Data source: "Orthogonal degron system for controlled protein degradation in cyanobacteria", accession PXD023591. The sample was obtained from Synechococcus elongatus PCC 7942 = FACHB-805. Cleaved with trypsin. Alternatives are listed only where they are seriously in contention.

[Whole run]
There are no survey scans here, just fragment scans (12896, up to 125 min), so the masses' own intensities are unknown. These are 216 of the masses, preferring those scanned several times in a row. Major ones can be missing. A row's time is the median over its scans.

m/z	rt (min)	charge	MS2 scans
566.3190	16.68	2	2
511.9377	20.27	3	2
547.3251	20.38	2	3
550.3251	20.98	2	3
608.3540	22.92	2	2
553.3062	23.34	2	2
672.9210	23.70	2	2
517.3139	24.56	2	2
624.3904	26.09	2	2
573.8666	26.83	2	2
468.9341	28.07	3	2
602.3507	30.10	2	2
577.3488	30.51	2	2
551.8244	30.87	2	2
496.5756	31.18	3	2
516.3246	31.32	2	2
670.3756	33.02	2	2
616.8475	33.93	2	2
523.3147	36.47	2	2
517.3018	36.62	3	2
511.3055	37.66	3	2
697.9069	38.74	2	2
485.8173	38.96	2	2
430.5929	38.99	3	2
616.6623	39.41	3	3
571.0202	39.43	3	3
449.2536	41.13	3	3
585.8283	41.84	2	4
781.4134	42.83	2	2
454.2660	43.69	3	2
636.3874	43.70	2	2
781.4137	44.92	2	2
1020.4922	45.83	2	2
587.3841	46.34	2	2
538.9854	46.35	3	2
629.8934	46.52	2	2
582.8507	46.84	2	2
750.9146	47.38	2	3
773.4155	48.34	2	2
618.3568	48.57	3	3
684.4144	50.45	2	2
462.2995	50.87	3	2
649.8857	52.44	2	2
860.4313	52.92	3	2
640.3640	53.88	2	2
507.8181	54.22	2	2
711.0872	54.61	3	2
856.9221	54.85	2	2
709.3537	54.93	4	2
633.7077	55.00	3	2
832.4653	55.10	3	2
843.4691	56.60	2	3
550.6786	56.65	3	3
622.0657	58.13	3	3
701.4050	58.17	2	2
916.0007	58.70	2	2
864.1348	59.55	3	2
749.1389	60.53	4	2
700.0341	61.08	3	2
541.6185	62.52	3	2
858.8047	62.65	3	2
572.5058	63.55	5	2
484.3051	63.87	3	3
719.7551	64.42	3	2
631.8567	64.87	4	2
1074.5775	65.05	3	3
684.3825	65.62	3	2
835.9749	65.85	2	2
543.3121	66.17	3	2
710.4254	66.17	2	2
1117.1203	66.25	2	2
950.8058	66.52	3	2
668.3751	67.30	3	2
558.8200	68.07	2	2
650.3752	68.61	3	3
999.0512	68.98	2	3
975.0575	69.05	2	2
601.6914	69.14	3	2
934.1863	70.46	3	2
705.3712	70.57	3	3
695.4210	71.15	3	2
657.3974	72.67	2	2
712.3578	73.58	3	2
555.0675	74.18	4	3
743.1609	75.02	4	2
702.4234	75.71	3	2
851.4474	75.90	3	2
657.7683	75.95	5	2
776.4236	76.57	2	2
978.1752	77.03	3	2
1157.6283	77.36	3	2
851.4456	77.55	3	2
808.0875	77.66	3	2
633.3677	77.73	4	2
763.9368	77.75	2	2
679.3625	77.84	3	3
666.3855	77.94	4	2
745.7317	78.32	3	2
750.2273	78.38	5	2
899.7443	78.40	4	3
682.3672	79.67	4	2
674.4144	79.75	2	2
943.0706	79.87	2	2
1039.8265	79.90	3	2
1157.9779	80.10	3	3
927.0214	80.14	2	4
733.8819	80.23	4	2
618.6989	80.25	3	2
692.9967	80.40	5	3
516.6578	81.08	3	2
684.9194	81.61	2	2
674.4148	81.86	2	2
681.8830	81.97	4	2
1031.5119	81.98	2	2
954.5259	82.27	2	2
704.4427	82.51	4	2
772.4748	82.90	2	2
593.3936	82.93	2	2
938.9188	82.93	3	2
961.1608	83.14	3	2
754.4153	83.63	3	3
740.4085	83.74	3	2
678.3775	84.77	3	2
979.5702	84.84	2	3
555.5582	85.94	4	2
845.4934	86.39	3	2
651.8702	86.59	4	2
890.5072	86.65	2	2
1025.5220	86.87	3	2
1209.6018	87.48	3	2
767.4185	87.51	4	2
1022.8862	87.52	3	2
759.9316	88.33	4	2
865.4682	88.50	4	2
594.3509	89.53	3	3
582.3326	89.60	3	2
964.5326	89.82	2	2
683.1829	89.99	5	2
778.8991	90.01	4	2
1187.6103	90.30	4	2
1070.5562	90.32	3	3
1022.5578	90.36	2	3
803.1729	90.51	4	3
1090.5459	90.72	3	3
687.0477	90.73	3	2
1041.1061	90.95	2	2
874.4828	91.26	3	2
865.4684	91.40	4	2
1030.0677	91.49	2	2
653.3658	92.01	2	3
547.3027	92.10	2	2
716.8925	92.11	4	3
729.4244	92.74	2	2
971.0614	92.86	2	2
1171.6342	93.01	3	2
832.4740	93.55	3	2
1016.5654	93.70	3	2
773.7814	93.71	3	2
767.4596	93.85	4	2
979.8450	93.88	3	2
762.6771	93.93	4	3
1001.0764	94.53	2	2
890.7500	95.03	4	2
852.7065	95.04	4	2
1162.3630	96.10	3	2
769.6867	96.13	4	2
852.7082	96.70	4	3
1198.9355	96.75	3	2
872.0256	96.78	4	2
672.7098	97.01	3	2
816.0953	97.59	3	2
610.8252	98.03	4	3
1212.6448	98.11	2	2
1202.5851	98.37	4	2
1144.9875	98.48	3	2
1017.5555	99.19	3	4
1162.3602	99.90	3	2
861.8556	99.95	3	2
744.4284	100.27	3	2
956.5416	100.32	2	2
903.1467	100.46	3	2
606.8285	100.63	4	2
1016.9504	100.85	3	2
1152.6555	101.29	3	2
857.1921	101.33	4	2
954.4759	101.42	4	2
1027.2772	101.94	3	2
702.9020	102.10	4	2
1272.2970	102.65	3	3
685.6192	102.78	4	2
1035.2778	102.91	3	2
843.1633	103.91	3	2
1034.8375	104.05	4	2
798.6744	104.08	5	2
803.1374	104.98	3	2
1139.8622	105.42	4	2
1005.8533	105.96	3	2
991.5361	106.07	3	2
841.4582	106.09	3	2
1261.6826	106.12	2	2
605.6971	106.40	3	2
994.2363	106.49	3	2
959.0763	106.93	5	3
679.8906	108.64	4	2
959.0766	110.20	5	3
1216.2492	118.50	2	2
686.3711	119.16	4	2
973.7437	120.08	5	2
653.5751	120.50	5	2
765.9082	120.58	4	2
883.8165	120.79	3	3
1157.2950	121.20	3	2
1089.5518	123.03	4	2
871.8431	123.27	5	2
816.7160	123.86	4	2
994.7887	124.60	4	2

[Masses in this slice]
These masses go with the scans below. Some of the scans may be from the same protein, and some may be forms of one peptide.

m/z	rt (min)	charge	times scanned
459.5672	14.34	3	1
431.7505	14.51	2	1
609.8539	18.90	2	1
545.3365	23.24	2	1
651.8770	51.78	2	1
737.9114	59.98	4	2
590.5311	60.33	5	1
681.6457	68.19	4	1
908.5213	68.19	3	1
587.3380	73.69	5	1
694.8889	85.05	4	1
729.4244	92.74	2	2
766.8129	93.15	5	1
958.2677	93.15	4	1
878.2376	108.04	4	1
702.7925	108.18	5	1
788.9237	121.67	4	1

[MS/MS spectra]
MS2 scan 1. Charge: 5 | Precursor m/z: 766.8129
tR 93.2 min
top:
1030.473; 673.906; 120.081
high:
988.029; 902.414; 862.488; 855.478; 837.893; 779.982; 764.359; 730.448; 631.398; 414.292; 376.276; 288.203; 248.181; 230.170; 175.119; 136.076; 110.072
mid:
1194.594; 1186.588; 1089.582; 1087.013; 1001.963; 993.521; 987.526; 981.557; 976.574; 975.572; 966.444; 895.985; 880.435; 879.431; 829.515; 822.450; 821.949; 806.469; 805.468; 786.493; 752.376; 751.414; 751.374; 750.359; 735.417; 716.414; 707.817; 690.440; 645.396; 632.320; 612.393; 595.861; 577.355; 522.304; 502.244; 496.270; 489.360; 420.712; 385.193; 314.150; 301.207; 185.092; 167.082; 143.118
Interpreted peaks: y1 at 376.276 | y4 at 631.398 | y7++ at 595.861 | y8++ at 645.396 | y9++ at 673.906 | y10++ at 730.448 | y11++ at 779.982 | y12++ at 829.515 | b10++ at 707.817 | b11++ at 764.359 | b12++ at 837.893 | b13++ at 902.414 | b14++ at 966.444 | b15++ at 1001.963 | b16++ at 1030.473 | b17++ at 1087.013 | Imm-F at 120.081 | tag ion at 230.170
Candidate peptides:
1. (tmt)-EAC(cam)GFRDDFSLFEQAGIVVLGVSK(tmt)DPASK(tmt) - secure, 99%

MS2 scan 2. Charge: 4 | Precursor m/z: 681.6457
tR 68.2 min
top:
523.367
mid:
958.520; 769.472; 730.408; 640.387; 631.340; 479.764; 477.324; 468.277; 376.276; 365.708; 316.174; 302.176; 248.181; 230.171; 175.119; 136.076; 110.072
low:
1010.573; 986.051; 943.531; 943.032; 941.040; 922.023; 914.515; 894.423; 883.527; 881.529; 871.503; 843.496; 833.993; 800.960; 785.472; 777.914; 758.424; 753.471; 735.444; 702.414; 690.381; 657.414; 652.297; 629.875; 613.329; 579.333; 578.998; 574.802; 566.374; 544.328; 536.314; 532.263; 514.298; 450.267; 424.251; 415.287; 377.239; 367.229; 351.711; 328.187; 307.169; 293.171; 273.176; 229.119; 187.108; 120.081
Interpreted peaks: y1 at 376.276 | y2 at 477.324 | y3 at 640.387 | y4 at 753.471 | y4++ at 377.239 | y5 at 881.529 | y6 at 1010.573 | y9++ at 769.472 | y10++ at 833.993 | y11++ at 883.527 | y12++ at 941.040 | b1 at 367.229 | b2 at 468.277 | b3 at 631.340 | b3++ at 316.174 | b4 at 730.408 | b4++ at 365.708 | b5 at 843.496 | b6 at 958.520 | b6++ at 479.764 | b10++ at 800.960 | b12++ at 922.023 | b13++ at 986.051 | b2-H2O at 450.267 | b3-H2O at 613.329 | b3-H2O++ at 307.169 | a4 at 702.414 | int. ID at 229.119 | int. VID at 328.187 | int. GK(tmt) at 415.287 | int. EGK(tmt) at 544.328 | int. EGK(tmt)I at 657.414 | Imm-H at 110.072 | Imm-Y at 136.076 | tag ion at 230.171
Candidate peptides:
1. (tmt)-HTYVIDVEGK(tmt)IEQIYTK(tmt) - secure, 99%

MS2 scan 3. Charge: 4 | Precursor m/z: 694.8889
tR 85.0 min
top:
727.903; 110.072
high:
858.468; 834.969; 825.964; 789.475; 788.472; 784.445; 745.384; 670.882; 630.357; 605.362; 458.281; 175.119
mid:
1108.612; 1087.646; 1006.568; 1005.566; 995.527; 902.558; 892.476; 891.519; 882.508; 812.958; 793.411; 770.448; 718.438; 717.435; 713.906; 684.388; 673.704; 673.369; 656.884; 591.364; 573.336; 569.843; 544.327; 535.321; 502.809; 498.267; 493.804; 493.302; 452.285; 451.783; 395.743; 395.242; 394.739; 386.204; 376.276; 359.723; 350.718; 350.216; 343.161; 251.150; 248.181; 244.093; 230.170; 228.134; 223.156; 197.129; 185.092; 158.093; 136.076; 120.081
Interpreted peaks: y1 at 175.119 | y5 at 573.336 | y6 at 630.357 | y7 at 745.384 | y8 at 858.468 | y9 at 995.527 | y9++ at 498.267 | y10 at 1108.612 | b2 at 458.281 | b8++ at 569.843 | b9++ at 605.362 | b10++ at 670.882 | b11++ at 727.903 | b12++ at 784.445 | b13++ at 834.969 | b14++ at 891.519 | y1-NH3 at 158.093 | y3-NH3 at 386.204 | b4-NH3 at 684.388 | b13-H2O++ at 825.964 | b14-H2O++ at 882.508 | int. PV at 197.129 | int. LH-CO at 223.156 | int. NL at 228.134 | int. DGA at 244.093 | int. LH at 251.150 | int. DGAV at 343.161 | Imm-H at 110.072 | tag ion at 230.170
Candidate peptides:
1. (tmt)-LDSRPVLQAMNLTLHLDGAVLDR - secure, 99%

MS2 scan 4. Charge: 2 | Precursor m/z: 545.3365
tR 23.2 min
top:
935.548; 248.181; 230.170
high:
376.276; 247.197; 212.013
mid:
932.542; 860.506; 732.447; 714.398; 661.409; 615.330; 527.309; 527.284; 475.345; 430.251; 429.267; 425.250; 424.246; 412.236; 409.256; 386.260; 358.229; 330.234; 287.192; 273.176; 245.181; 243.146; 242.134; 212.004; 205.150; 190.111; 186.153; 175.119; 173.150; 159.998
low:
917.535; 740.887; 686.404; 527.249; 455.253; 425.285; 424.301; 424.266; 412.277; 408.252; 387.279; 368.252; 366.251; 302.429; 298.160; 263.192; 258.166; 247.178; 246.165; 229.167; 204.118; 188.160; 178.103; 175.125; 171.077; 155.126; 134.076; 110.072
Interpreted peaks: y1 at 376.276 | y2 at 475.345 | y4 at 661.409 | y5 at 732.447 | b1 at 287.192 | b2 at 358.229 | b3 at 429.267 | b5 at 615.330 | b6 at 714.398 | a2 at 330.234 | a6 at 686.404 | tag ion at 230.170
Candidate peptides:
1. (tmt)-GAADAVK(tmt) - probable, 90%

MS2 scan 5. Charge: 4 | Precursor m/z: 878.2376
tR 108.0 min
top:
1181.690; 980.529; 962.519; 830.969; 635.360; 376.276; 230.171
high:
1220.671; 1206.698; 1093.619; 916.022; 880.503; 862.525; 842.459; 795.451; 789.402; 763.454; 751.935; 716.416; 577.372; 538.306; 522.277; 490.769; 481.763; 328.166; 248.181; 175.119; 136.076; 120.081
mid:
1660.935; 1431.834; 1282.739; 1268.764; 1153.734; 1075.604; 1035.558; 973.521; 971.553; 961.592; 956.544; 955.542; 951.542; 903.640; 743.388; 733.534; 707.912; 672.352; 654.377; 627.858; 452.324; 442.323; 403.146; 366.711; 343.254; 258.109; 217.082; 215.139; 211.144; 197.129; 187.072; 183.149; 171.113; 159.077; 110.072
Interpreted peaks: y1 at 376.276 | y2 at 733.534 | y4 at 903.640 | y4++ at 452.324 | y6 at 1153.734 | y6++ at 577.372 | y7 at 1268.764 | y8 at 1431.834 | y8++ at 716.416 | y9++ at 751.935 | y10++ at 795.451 | y11 at 1660.935 | y11++ at 830.969 | y12++ at 880.503 | y13++ at 916.022 | y14++ at 951.542 | b2 at 522.277 | b3 at 635.360 | b6 at 980.529 | b7 at 1093.619 | b8 at 1206.698 | y16-H2O++ at 1035.558 | b6-H2O at 962.519 | b7-H2O at 1075.604 | int. AS at 159.077 | int. AV at 171.113 | int. LP-CO at 183.149 | int. DA at 187.072 | int. TL-H2O at 197.129 | int. LP at 211.144 | int. TL at 215.139 | int. TD at 217.082 | int. ADA at 258.109 | int. TDAD at 403.146 | Imm-F at 120.081 | Imm-Y at 136.076 | tag ion at 230.171
Candidate peptides:
1. (tmt)-YELPFTLLTDADAAVASAYDSYGLK(tmt)K(tmt) - secure, 99%
Probable second peptide in the scan: (tmt)-AQQDAVLLNAALALEVGEQVDRLDQGISLAR (4+, m/z 877.24): y1 at 175.119 | b4 at 672.352 | b5 at 743.388 | b6 at 842.459 | b7 at 955.542

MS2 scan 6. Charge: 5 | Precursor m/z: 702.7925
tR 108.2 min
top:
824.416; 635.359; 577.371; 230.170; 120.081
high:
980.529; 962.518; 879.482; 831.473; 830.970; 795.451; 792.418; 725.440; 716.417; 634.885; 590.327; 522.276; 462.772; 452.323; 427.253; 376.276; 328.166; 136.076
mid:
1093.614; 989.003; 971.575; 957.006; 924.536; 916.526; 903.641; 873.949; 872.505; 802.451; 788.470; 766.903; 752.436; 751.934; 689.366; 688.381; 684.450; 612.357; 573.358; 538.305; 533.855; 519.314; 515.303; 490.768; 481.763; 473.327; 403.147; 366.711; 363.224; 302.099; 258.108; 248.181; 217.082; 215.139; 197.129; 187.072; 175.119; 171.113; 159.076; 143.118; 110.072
The same neutral mass as scan 5, in a different charge state and at about the same time. The peaks in common include that scan's y1, y4, y4++, y6++, y8++, y9++, y10++ and y11++.
Interpreted peaks: y1 at 376.276 | y4 at 903.641 | y4++ at 452.323 | y5++ at 533.855 | y6++ at 577.371 | y7++ at 634.885 | y8++ at 716.417 | y9++ at 751.934 | y10++ at 795.451 | y11++ at 830.970 | b2 at 522.276 | b3 at 635.359 | b5 at 879.482 | b6 at 980.529 | b7 at 1093.614 | b6-H2O at 962.518 | int. AV-CO at 143.118 | int. AS at 159.076 | int. AV at 171.113 | int. DA at 187.072 | int. TL-H2O at 197.129 | int. TL at 215.139 | int. TD at 217.082 | int. ADA at 258.108 | int. DAD at 302.099 | int. TDAD at 403.147 | Imm-F at 120.081 | Imm-Y at 136.076 | tag ion at 230.170 | y9++ 13C at 752.436 | y11++ 13C at 831.473
Candidate peptides:
1. (tmt)-YELPFTLLTDADAAVASAYDSYGLK(tmt)K(tmt) - probable, 90%

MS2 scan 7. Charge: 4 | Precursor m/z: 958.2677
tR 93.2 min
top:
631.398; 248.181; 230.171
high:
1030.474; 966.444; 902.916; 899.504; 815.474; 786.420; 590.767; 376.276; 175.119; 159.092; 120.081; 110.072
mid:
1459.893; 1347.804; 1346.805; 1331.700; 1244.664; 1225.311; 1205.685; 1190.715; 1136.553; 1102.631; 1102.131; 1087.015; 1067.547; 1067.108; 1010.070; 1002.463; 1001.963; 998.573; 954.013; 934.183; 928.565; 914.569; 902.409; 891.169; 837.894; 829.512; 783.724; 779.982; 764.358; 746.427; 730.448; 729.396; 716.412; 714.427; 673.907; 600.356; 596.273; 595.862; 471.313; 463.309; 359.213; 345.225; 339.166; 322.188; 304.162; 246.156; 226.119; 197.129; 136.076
The same neutral mass as scan 1, at another charge and at about the same time. The peaks in common include that scan's b17++, y1, y4, y7++, y9++, y10++, y11++ and y12++.
Interpreted peaks: y1 at 376.276 | y2 at 463.309 | y4 at 631.398 | y5 at 746.427 | y7 at 1190.715 | y7++ at 595.862 | y9 at 1346.805 | y9++ at 673.907 | y10 at 1459.893 | y10++ at 730.448 | y11++ at 779.982 | y12++ at 829.512 | y14++ at 914.569 | b1 at 359.213 | b8++ at 590.767 | b11++ at 764.358 | b12++ at 837.894 | b13++ at 902.409 | b14++ at 966.444 | b15++ at 1001.963 | b16++ at 1030.474 | b17++ at 1087.015 | b18++ at 1136.553 | y5-NH3 at 729.396 | precursor-NH3++++ at 954.013 | Imm-F at 120.081 | tag ion at 230.171 | b13++ 13C at 902.916 | b15++ 13C at 1002.463 | y9 13C at 1347.804
Candidate peptides:
1. (tmt)-EAC(cam)GFRDDFSLFEQAGIVVLGVSK(tmt)DPASK(tmt) - secure, 99%

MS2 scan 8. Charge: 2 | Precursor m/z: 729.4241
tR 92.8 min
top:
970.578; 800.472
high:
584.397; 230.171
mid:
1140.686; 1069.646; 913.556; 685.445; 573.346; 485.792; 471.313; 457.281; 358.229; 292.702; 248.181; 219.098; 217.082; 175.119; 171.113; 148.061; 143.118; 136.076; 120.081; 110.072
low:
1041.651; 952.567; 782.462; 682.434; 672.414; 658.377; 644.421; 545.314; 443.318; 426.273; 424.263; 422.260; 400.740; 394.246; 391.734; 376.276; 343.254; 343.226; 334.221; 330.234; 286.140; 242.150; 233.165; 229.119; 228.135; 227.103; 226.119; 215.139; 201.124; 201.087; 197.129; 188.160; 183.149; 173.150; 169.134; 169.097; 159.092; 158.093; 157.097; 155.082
Interpreted peaks: y1 at 148.061 | y2 at 219.098 | y7 at 658.377 | b1 at 358.229 | b2 at 471.313 | b3 at 584.397 | b4 at 685.445 | b5 at 800.472 | b6 at 913.556 | b7 at 970.578 | b8 at 1069.646 | b9 at 1140.686 | y2-H2O at 201.087 | b5-H2O at 782.462 | b7-H2O at 952.567 | a1 at 330.234 | a2 at 443.318 | a8 at 1041.651 | int. LG-CO at 143.118 | int. GV at 157.097 | int. LG at 171.113 | int. LT-H2O at 197.129 | int. DL-CO at 201.124 | int. LT at 215.139 | int. TD at 217.082 | int. GVA at 228.135 | int. DL at 229.119 | int. AVA at 242.150 | int. DLG at 286.140 | tag ion at 230.171
Candidate peptides:
1. (tmt)-QILTDLGVAVAE - secure, 99%

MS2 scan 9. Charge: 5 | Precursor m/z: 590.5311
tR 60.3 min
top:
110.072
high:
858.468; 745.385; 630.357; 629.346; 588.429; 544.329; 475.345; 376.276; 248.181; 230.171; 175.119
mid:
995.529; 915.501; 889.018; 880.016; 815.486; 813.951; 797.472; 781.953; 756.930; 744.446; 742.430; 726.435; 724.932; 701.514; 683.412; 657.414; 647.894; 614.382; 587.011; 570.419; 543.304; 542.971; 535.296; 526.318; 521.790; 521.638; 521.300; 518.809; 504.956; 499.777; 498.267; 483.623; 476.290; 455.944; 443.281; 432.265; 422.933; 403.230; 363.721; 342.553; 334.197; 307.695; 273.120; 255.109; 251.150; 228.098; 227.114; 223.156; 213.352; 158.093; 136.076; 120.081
Relative to scan 3, the neutral mass is about 172.09 Da heavier. Recurring here: that scan's y1, y6, y7, y8, y9 and y9++. Shifted by that mass, divided by the ion's charge: that scan's b10++ to 756.930 (b11++ here), b11++ to 813.951 (b12++ here).
Interpreted peaks: y1 at 175.119 | y3 at 403.230 | y6 at 630.357 | y7 at 745.385 | y8 at 858.468 | y9 at 995.529 | y9++ at 498.267 | b3 at 614.382 | b3++ at 307.695 | b9++ at 647.894 | b9+++ at 432.265 | b10++ at 683.412 | b10+++ at 455.944 | b11++ at 756.930 | b11+++ at 504.956 | b12++ at 813.951 | b12+++ at 542.971 | y1-NH3 at 158.093 | y2-NH3 at 273.120 | b7-NH3++ at 518.809 | int. LH-CO at 223.156 | int. LH at 251.150 | Imm-H at 110.072 | tag ion at 230.171 | b12+++ 13C at 543.304
Candidate peptides:
1. (tmt)-RLDSRPVLQAM(ox)NLTLHLDGAVLDR - probable, 90%

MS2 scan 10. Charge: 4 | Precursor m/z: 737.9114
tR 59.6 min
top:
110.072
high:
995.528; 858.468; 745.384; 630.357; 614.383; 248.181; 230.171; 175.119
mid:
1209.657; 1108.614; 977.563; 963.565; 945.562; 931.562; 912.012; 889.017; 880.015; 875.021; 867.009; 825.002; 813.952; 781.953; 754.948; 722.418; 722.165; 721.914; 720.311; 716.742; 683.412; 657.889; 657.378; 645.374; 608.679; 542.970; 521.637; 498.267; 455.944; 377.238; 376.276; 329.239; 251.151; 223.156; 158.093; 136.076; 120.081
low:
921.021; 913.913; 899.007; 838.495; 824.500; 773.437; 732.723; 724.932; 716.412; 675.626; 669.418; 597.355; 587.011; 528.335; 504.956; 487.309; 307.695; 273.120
Same neutral mass as scan 9, at another charge. Shared peaks include that scan's b12++, b12+++, y1, y6, y7, y8, y9 and y9++.
Interpreted peaks: y1 at 175.119 | y6 at 630.357 | y7 at 745.384 | y8 at 858.468 | y9 at 995.528 | y9++ at 498.267 | y10 at 1108.614 | y11 at 1209.657 | b3 at 614.383 | b3++ at 307.695 | b10++ at 683.412 | b10+++ at 455.944 | b11+++ at 504.956 | b12++ at 813.952 | b12+++ at 542.970 | b14++ at 921.021 | b15++ at 977.563 | y1-NH3 at 158.093 | y2-NH3 at 273.120 | b3-NH3 at 597.355 | b14-H2O++ at 912.012 | precursor-CH4SO++++ at 721.914 | int. LH-CO at 223.156 | int. LH at 251.151 | Imm-H at 110.072 | tag ion at 230.171 | precursor-CH4SO++++ 13C at 722.165 | precursor-CH4SO++++ 13C2 at 722.418
Candidate peptides:
1. (tmt)-RLDSRPVLQAM(ox)NLTLHLDGAVLDR - probable, 90%

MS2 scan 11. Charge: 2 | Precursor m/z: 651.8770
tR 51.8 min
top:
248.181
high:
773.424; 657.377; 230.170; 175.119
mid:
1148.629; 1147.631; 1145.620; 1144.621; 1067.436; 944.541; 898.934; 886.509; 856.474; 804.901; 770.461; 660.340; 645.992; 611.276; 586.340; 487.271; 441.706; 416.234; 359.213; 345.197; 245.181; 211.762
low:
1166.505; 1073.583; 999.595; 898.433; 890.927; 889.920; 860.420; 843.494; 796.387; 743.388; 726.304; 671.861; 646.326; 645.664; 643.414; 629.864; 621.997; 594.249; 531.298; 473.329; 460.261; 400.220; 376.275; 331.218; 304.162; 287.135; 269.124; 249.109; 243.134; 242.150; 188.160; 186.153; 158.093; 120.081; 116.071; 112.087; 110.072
Interpreted peaks: y1 at 175.119 | y2 at 304.162 | y5 at 643.414 | y7 at 843.494 | y8 at 944.541 | b1 at 359.213 | b2 at 460.261 | b3 at 531.298 | b4 at 660.340 | b5 at 773.424 | b6 at 886.509 | b7 at 999.595 | y1-NH3 at 158.093 | y2-NH3 at 287.135 | y3-NH3 at 400.220 | a1 at 331.218 | Imm-R-NH3 at 112.087 | tag ion at 230.170
Candidate peptides:
1. (tmt)-ETAELILER - secure, 99%

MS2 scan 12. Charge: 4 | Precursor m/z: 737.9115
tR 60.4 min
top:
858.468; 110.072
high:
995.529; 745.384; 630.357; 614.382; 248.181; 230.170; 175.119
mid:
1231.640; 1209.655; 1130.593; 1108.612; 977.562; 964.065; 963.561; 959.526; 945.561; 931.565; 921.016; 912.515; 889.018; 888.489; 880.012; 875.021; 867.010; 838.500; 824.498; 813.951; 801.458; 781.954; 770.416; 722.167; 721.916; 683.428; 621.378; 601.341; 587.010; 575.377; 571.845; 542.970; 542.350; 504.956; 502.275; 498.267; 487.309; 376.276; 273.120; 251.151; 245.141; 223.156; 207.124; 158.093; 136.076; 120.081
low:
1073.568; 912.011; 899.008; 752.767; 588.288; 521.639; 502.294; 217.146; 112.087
The same precursor as scan 10. Recurring here: scan 10's y1, y6, y7, y8, y9, y9++, y10 and y11.
Interpreted peaks: y1 at 175.119 | y4 at 502.294 | y6 at 630.357 | y7 at 745.384 | y8 at 858.468 | y9 at 995.529 | y9++ at 498.267 | y10 at 1108.612 | y11 at 1209.655 | b3 at 614.382 | b11+++ at 504.956 | b12++ at 813.951 | b12+++ at 542.970 | b14++ at 921.016 | b15++ at 977.562 | y1-NH3 at 158.093 | y2-NH3 at 273.120 | b14-H2O++ at 912.011 | precursor-CH4SO++++ at 721.916 | int. LH-CO at 223.156 | int. LH at 251.151 | Imm-H at 110.072 | Imm-R-NH3 at 112.087 | tag ion at 230.170 | precursor-CH4SO++++ 13C at 722.167 | b14-H2O++ 13C at 912.515
Candidate peptides:
1. (tmt)-RLDSRPVLQAM(ox)NLTLHLDGAVLDR - probable, 90%

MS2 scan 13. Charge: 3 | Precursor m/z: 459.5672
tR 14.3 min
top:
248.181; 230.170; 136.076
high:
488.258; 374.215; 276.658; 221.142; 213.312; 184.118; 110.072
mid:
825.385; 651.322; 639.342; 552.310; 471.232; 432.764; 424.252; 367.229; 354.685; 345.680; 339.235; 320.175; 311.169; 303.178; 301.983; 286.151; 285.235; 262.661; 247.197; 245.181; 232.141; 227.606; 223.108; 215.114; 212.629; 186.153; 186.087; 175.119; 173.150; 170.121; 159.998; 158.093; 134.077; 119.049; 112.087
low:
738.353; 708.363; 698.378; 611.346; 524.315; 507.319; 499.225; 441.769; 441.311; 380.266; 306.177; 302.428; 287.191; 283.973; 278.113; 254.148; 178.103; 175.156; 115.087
Interpreted peaks: y1 at 175.119 | y2 at 232.141 | y3 at 303.178 | y4 at 374.215 | y5 at 488.258 | y6 at 651.322 | y7 at 738.353 | y8 at 825.385 | b1 at 367.229 | b1++ at 184.118 | b2 at 424.252 | b2++ at 212.629 | b3 at 552.310 | b3++ at 276.658 | b4 at 639.342 | b4++ at 320.175 | y1-NH3 at 158.093 | y2-NH3 at 215.114 | y3-NH3 at 286.151 | y5-NH3 at 471.232 | b4-H2O++ at 311.169 | b5-H2O at 708.363 | b5-H2O++ at 354.685 | a1 at 339.235 | a3 at 524.315 | a4 at 611.346 | int. GQ at 186.087 | int. YN at 278.113 | Imm-H at 110.072 | Imm-R-NH3 at 112.087 | Imm-Y at 136.076 | tag ion at 230.170
Candidate peptides:
1. (tmt)-HGQSSYNAAGR - secure, 99%

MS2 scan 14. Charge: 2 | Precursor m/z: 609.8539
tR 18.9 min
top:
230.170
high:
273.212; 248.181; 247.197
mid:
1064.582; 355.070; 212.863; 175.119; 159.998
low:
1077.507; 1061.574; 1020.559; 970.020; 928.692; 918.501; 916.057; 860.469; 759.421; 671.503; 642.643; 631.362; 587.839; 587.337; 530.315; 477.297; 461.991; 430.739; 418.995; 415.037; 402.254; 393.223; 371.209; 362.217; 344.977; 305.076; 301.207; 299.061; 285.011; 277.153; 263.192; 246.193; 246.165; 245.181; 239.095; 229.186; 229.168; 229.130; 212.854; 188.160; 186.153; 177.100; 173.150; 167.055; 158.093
Interpreted peaks: y1 at 175.119 | y8 at 918.501 | b1 at 301.207 | b2 at 402.254 | b3 at 530.315 | b4 at 631.362 | b5 at 759.421 | b6 at 860.469 | y1-NH3 at 158.093 | y2-NH3 at 229.130 | a1 at 273.212 | tag ion at 230.170
Candidate peptides:
1. (tmt)-ATQTQTLAR - secure, 99%

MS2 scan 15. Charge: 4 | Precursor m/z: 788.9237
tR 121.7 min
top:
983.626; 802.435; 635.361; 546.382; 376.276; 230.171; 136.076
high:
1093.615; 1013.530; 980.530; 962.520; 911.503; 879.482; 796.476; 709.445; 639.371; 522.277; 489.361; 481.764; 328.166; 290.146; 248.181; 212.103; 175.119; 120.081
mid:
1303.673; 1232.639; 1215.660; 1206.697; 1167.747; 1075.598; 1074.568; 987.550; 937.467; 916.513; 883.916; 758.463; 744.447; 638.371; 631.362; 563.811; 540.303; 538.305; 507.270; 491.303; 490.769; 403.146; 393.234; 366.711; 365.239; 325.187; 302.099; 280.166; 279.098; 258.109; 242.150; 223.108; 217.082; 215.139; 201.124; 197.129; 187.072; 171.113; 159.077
Compared with scan 5, this peptide measures about 357.26 Da lighter. The peaks in common include that scan's b2, b3, b6, b7, b8 and y1. Shifted by that mass: that scan's y4 to 546.382 (y3 here), y6 to 796.476 (y5 here), y7 to 911.503 (y6 here), y8 to 1074.568 (y7 here), y11 to 1303.673 (y10 here).
Interpreted peaks: y1 at 376.276 | y2 at 489.361 | y3 at 546.382 | y4 at 709.445 | y5 at 796.476 | y6 at 911.503 | y7 at 1074.568 | y9 at 1232.639 | y10 at 1303.673 | b1 at 393.234 | b2 at 522.277 | b3 at 635.361 | b5 at 879.482 | b6 at 980.530 | b7 at 1093.615 | b8 at 1206.697 | b6-H2O at 962.520 | b7-H2O at 1075.598 | a1 at 365.239 | int. AS at 159.077 | int. AV at 171.113 | int. DA at 187.072 | int. TL-H2O at 197.129 | int. TL at 215.139 | int. TD at 217.082 | int. AAV at 242.150 | int. ADA at 258.109 | int. YD at 279.098 | int. DAD at 302.099 | int. TDAD at 403.146 | Imm-F at 120.081 | Imm-Y at 136.076 | tag ion at 230.171
Candidate peptides:
1. (tmt)-YELPFTLLTDADAAVASAYDSYGLK(tmt) - probable, 90%

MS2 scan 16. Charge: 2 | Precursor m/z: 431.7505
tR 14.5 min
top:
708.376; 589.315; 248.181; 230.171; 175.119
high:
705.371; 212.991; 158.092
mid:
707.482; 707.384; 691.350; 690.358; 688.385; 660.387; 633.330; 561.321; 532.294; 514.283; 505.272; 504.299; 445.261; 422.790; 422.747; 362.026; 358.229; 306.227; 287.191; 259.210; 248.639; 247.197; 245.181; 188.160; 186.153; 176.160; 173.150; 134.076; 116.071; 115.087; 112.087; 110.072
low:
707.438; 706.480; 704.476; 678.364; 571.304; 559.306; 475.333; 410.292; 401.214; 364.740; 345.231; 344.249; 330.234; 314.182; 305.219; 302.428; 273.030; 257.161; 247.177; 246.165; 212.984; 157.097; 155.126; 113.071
Interpreted peaks: y1 at 175.119 | y5 at 505.272 | b1 at 287.191 | b2 at 358.229 | b3 at 445.261 | b4 at 532.294 | b5 at 589.315 | b6 at 688.385 | y1-NH3 at 158.092 | y2-NH3 at 257.161 | y3-NH3 at 314.182 | y4-NH3 at 401.214 | b4-H2O at 514.283 | b5-H2O at 571.304 | a2 at 330.234 | a4 at 504.299 | a5 at 561.321 | a6 at 660.387 | precursor-H2O++ at 422.747 | Imm-R-NH3 at 112.087 | tag ion at 230.171
Candidate peptides:
1. (tmt)-GASSGVR - secure, 99%

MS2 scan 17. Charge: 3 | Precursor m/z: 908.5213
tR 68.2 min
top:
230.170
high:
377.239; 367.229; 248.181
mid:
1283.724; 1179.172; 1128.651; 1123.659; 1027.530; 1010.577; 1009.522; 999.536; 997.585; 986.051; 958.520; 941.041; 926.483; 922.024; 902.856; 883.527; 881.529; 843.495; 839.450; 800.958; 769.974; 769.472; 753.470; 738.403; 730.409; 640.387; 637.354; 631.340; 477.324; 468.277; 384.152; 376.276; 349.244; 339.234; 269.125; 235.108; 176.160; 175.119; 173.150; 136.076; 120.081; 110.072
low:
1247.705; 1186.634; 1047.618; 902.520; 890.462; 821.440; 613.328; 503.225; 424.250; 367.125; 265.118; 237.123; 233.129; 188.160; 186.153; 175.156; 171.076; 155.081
Same neutral mass as scan 2, in a different charge state and at about the same time. The peaks in common include scan 2's y3, y4, y4++, y5, y6, y9++, y11++ and y12++.
Interpreted peaks: y1 at 376.276 | y2 at 477.324 | y3 at 640.387 | y4 at 753.470 | y4++ at 377.239 | y5 at 881.529 | y6 at 1010.577 | y7 at 1123.659 | y9++ at 769.472 | y11++ at 883.527 | y12++ at 941.041 | y13++ at 997.585 | y15++ at 1128.651 | y16++ at 1179.172 | b1 at 367.229 | b2 at 468.277 | b3 at 631.340 | b4 at 730.409 | b5 at 843.495 | b6 at 958.520 | b8 at 1186.634 | b10++ at 800.958 | b12++ at 922.024 | b13++ at 986.051 | b3-H2O at 613.328 | a1 at 339.234 | precursor-H2O+++ at 902.520 | precursor-NH3+++ at 902.856 | int. TY-CO at 237.123 | int. TY at 265.118 | Imm-H at 110.072 | Imm-Y at 136.076 | tag ion at 230.170 | y9++ 13C at 769.974
Candidate peptides:
1. (tmt)-HTYVIDVEGK(tmt)IEQIYTK(tmt) - secure, 99%

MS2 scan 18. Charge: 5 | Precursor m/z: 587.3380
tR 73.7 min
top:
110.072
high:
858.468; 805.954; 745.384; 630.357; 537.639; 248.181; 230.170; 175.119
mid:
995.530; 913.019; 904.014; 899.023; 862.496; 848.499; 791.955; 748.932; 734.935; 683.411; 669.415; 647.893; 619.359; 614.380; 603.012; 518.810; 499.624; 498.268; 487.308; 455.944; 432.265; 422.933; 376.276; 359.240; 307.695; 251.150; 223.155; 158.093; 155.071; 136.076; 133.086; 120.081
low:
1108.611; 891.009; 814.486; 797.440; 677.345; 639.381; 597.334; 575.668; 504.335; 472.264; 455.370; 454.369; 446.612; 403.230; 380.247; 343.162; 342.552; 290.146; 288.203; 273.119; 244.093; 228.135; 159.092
Against scan 10, the neutral mass is about 15.96 Da lighter. The peaks in common include scan 10's b10+++, y1, y6, y7, y8, y9, y9++ and y10. Moved by the same mass, divided by the ion's charge: that scan's b11+++ to 499.624, b12++ to 805.954, b12+++ to 537.639, b14++ to 913.019.
Interpreted peaks: y1 at 175.119 | y2 at 290.146 | y3 at 403.230 | y6 at 630.357 | y7 at 745.384 | y8 at 858.468 | y9 at 995.530 | y9++ at 498.268 | y10 at 1108.611 | b3 at 614.380 | b3++ at 307.695 | b9++ at 647.893 | b9+++ at 432.265 | b10++ at 683.411 | b10+++ at 455.944 | b11++ at 748.932 | b11+++ at 499.624 | b12++ at 805.954 | b12+++ at 537.639 | b13++ at 862.496 | b14++ at 913.019 | y1-NH3 at 158.093 | y2-NH3 at 273.119 | b7-NH3++ at 518.810 | b9-NH3++ at 639.381 | b12-NH3++ at 797.440 | b14-H2O++ at 904.014 | int. LH-CO at 223.155 | int. NL at 228.135 | int. DGA at 244.093 | int. LH at 251.150 | int. DGAV at 343.162 | Imm-H at 110.072 | tag ion at 230.170
Candidate peptides:
1. (tmt)-RLDSRPVLQAMNLTLHLDGAVLDR - probable, 90%

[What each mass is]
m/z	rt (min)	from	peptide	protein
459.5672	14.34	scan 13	(tmt)-HGQSSYNAAGR	Phosphoglycerate mutase (Q31R02)
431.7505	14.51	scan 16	(tmt)-GASSGVR	Phosphoglycerate mutase (Q31R02)
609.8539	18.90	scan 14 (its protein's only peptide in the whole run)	(tmt)-ATQTQTLAR	kdpB (rests on one peptide)
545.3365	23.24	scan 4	(tmt)-GAADAVK(tmt)	Phosphoglycerate mutase (Q31R02)
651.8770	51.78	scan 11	(tmt)-ETAELILER	Phosphoglycerate mutase (Q31R02)
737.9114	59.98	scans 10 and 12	(tmt)-RLDSRPVLQAM(ox)NLTLHLDGAVLDR	Phosphoglycerate mutase (Q31R02)
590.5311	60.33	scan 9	(tmt)-RLDSRPVLQAM(ox)NLTLHLDGAVLDR	Phosphoglycerate mutase (Q31R02)
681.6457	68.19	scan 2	(tmt)-HTYVIDVEGK(tmt)IEQIYTK(tmt)	thioredoxin-dependent peroxiredoxin (Q31M83)
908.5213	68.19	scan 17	(tmt)-HTYVIDVEGK(tmt)IEQIYTK(tmt)	thioredoxin-dependent peroxiredoxin (Q31M83)
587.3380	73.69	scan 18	(tmt)-RLDSRPVLQAMNLTLHLDGAVLDR	Phosphoglycerate mutase (Q31R02)
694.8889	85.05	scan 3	(tmt)-LDSRPVLQAMNLTLHLDGAVLDR	Phosphoglycerate mutase (Q31R02)
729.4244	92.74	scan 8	(tmt)-QILTDLGVAVAE	thioredoxin-dependent peroxiredoxin (Q31M83)
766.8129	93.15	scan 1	(tmt)-EAC(cam)GFRDDFSLFEQAGIVVLGVSK(tmt)DPASK(tmt)	thioredoxin-dependent peroxiredoxin (Q31M83)
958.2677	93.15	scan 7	(tmt)-EAC(cam)GFRDDFSLFEQAGIVVLGVSK(tmt)DPASK(tmt)	thioredoxin-dependent peroxiredoxin (Q31M83)
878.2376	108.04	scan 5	(tmt)-YELPFTLLTDADAAVASAYDSYGLK(tmt)K(tmt)	thioredoxin-dependent peroxiredoxin (Q31M83)
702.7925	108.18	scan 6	(tmt)-YELPFTLLTDADAAVASAYDSYGLK(tmt)K(tmt)	thioredoxin-dependent peroxiredoxin (Q31M83)
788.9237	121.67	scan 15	(tmt)-YELPFTLLTDADAAVASAYDSYGLK(tmt)	thioredoxin-dependent peroxiredoxin (Q31M83)

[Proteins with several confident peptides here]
- Scans 1, 2, 5, 6, 7, 8, 15 and 17: 5 peptides of thioredoxin-dependent peroxiredoxin (Synpcc7942_1806, Q31M83). These scans cover residues 48-76, 84-109, 121-137 and 146-157 of its 157 residues.
- Scans 3, 4, 9, 10, 11, 12, 13, 16 and 18: 6 peptides of Phosphoglycerate mutase (Synpcc7942_0485, Q31R02). These scans cover residues 10-20, 34-40, 224-230, 288-296 and 416-439 of its 445 residues.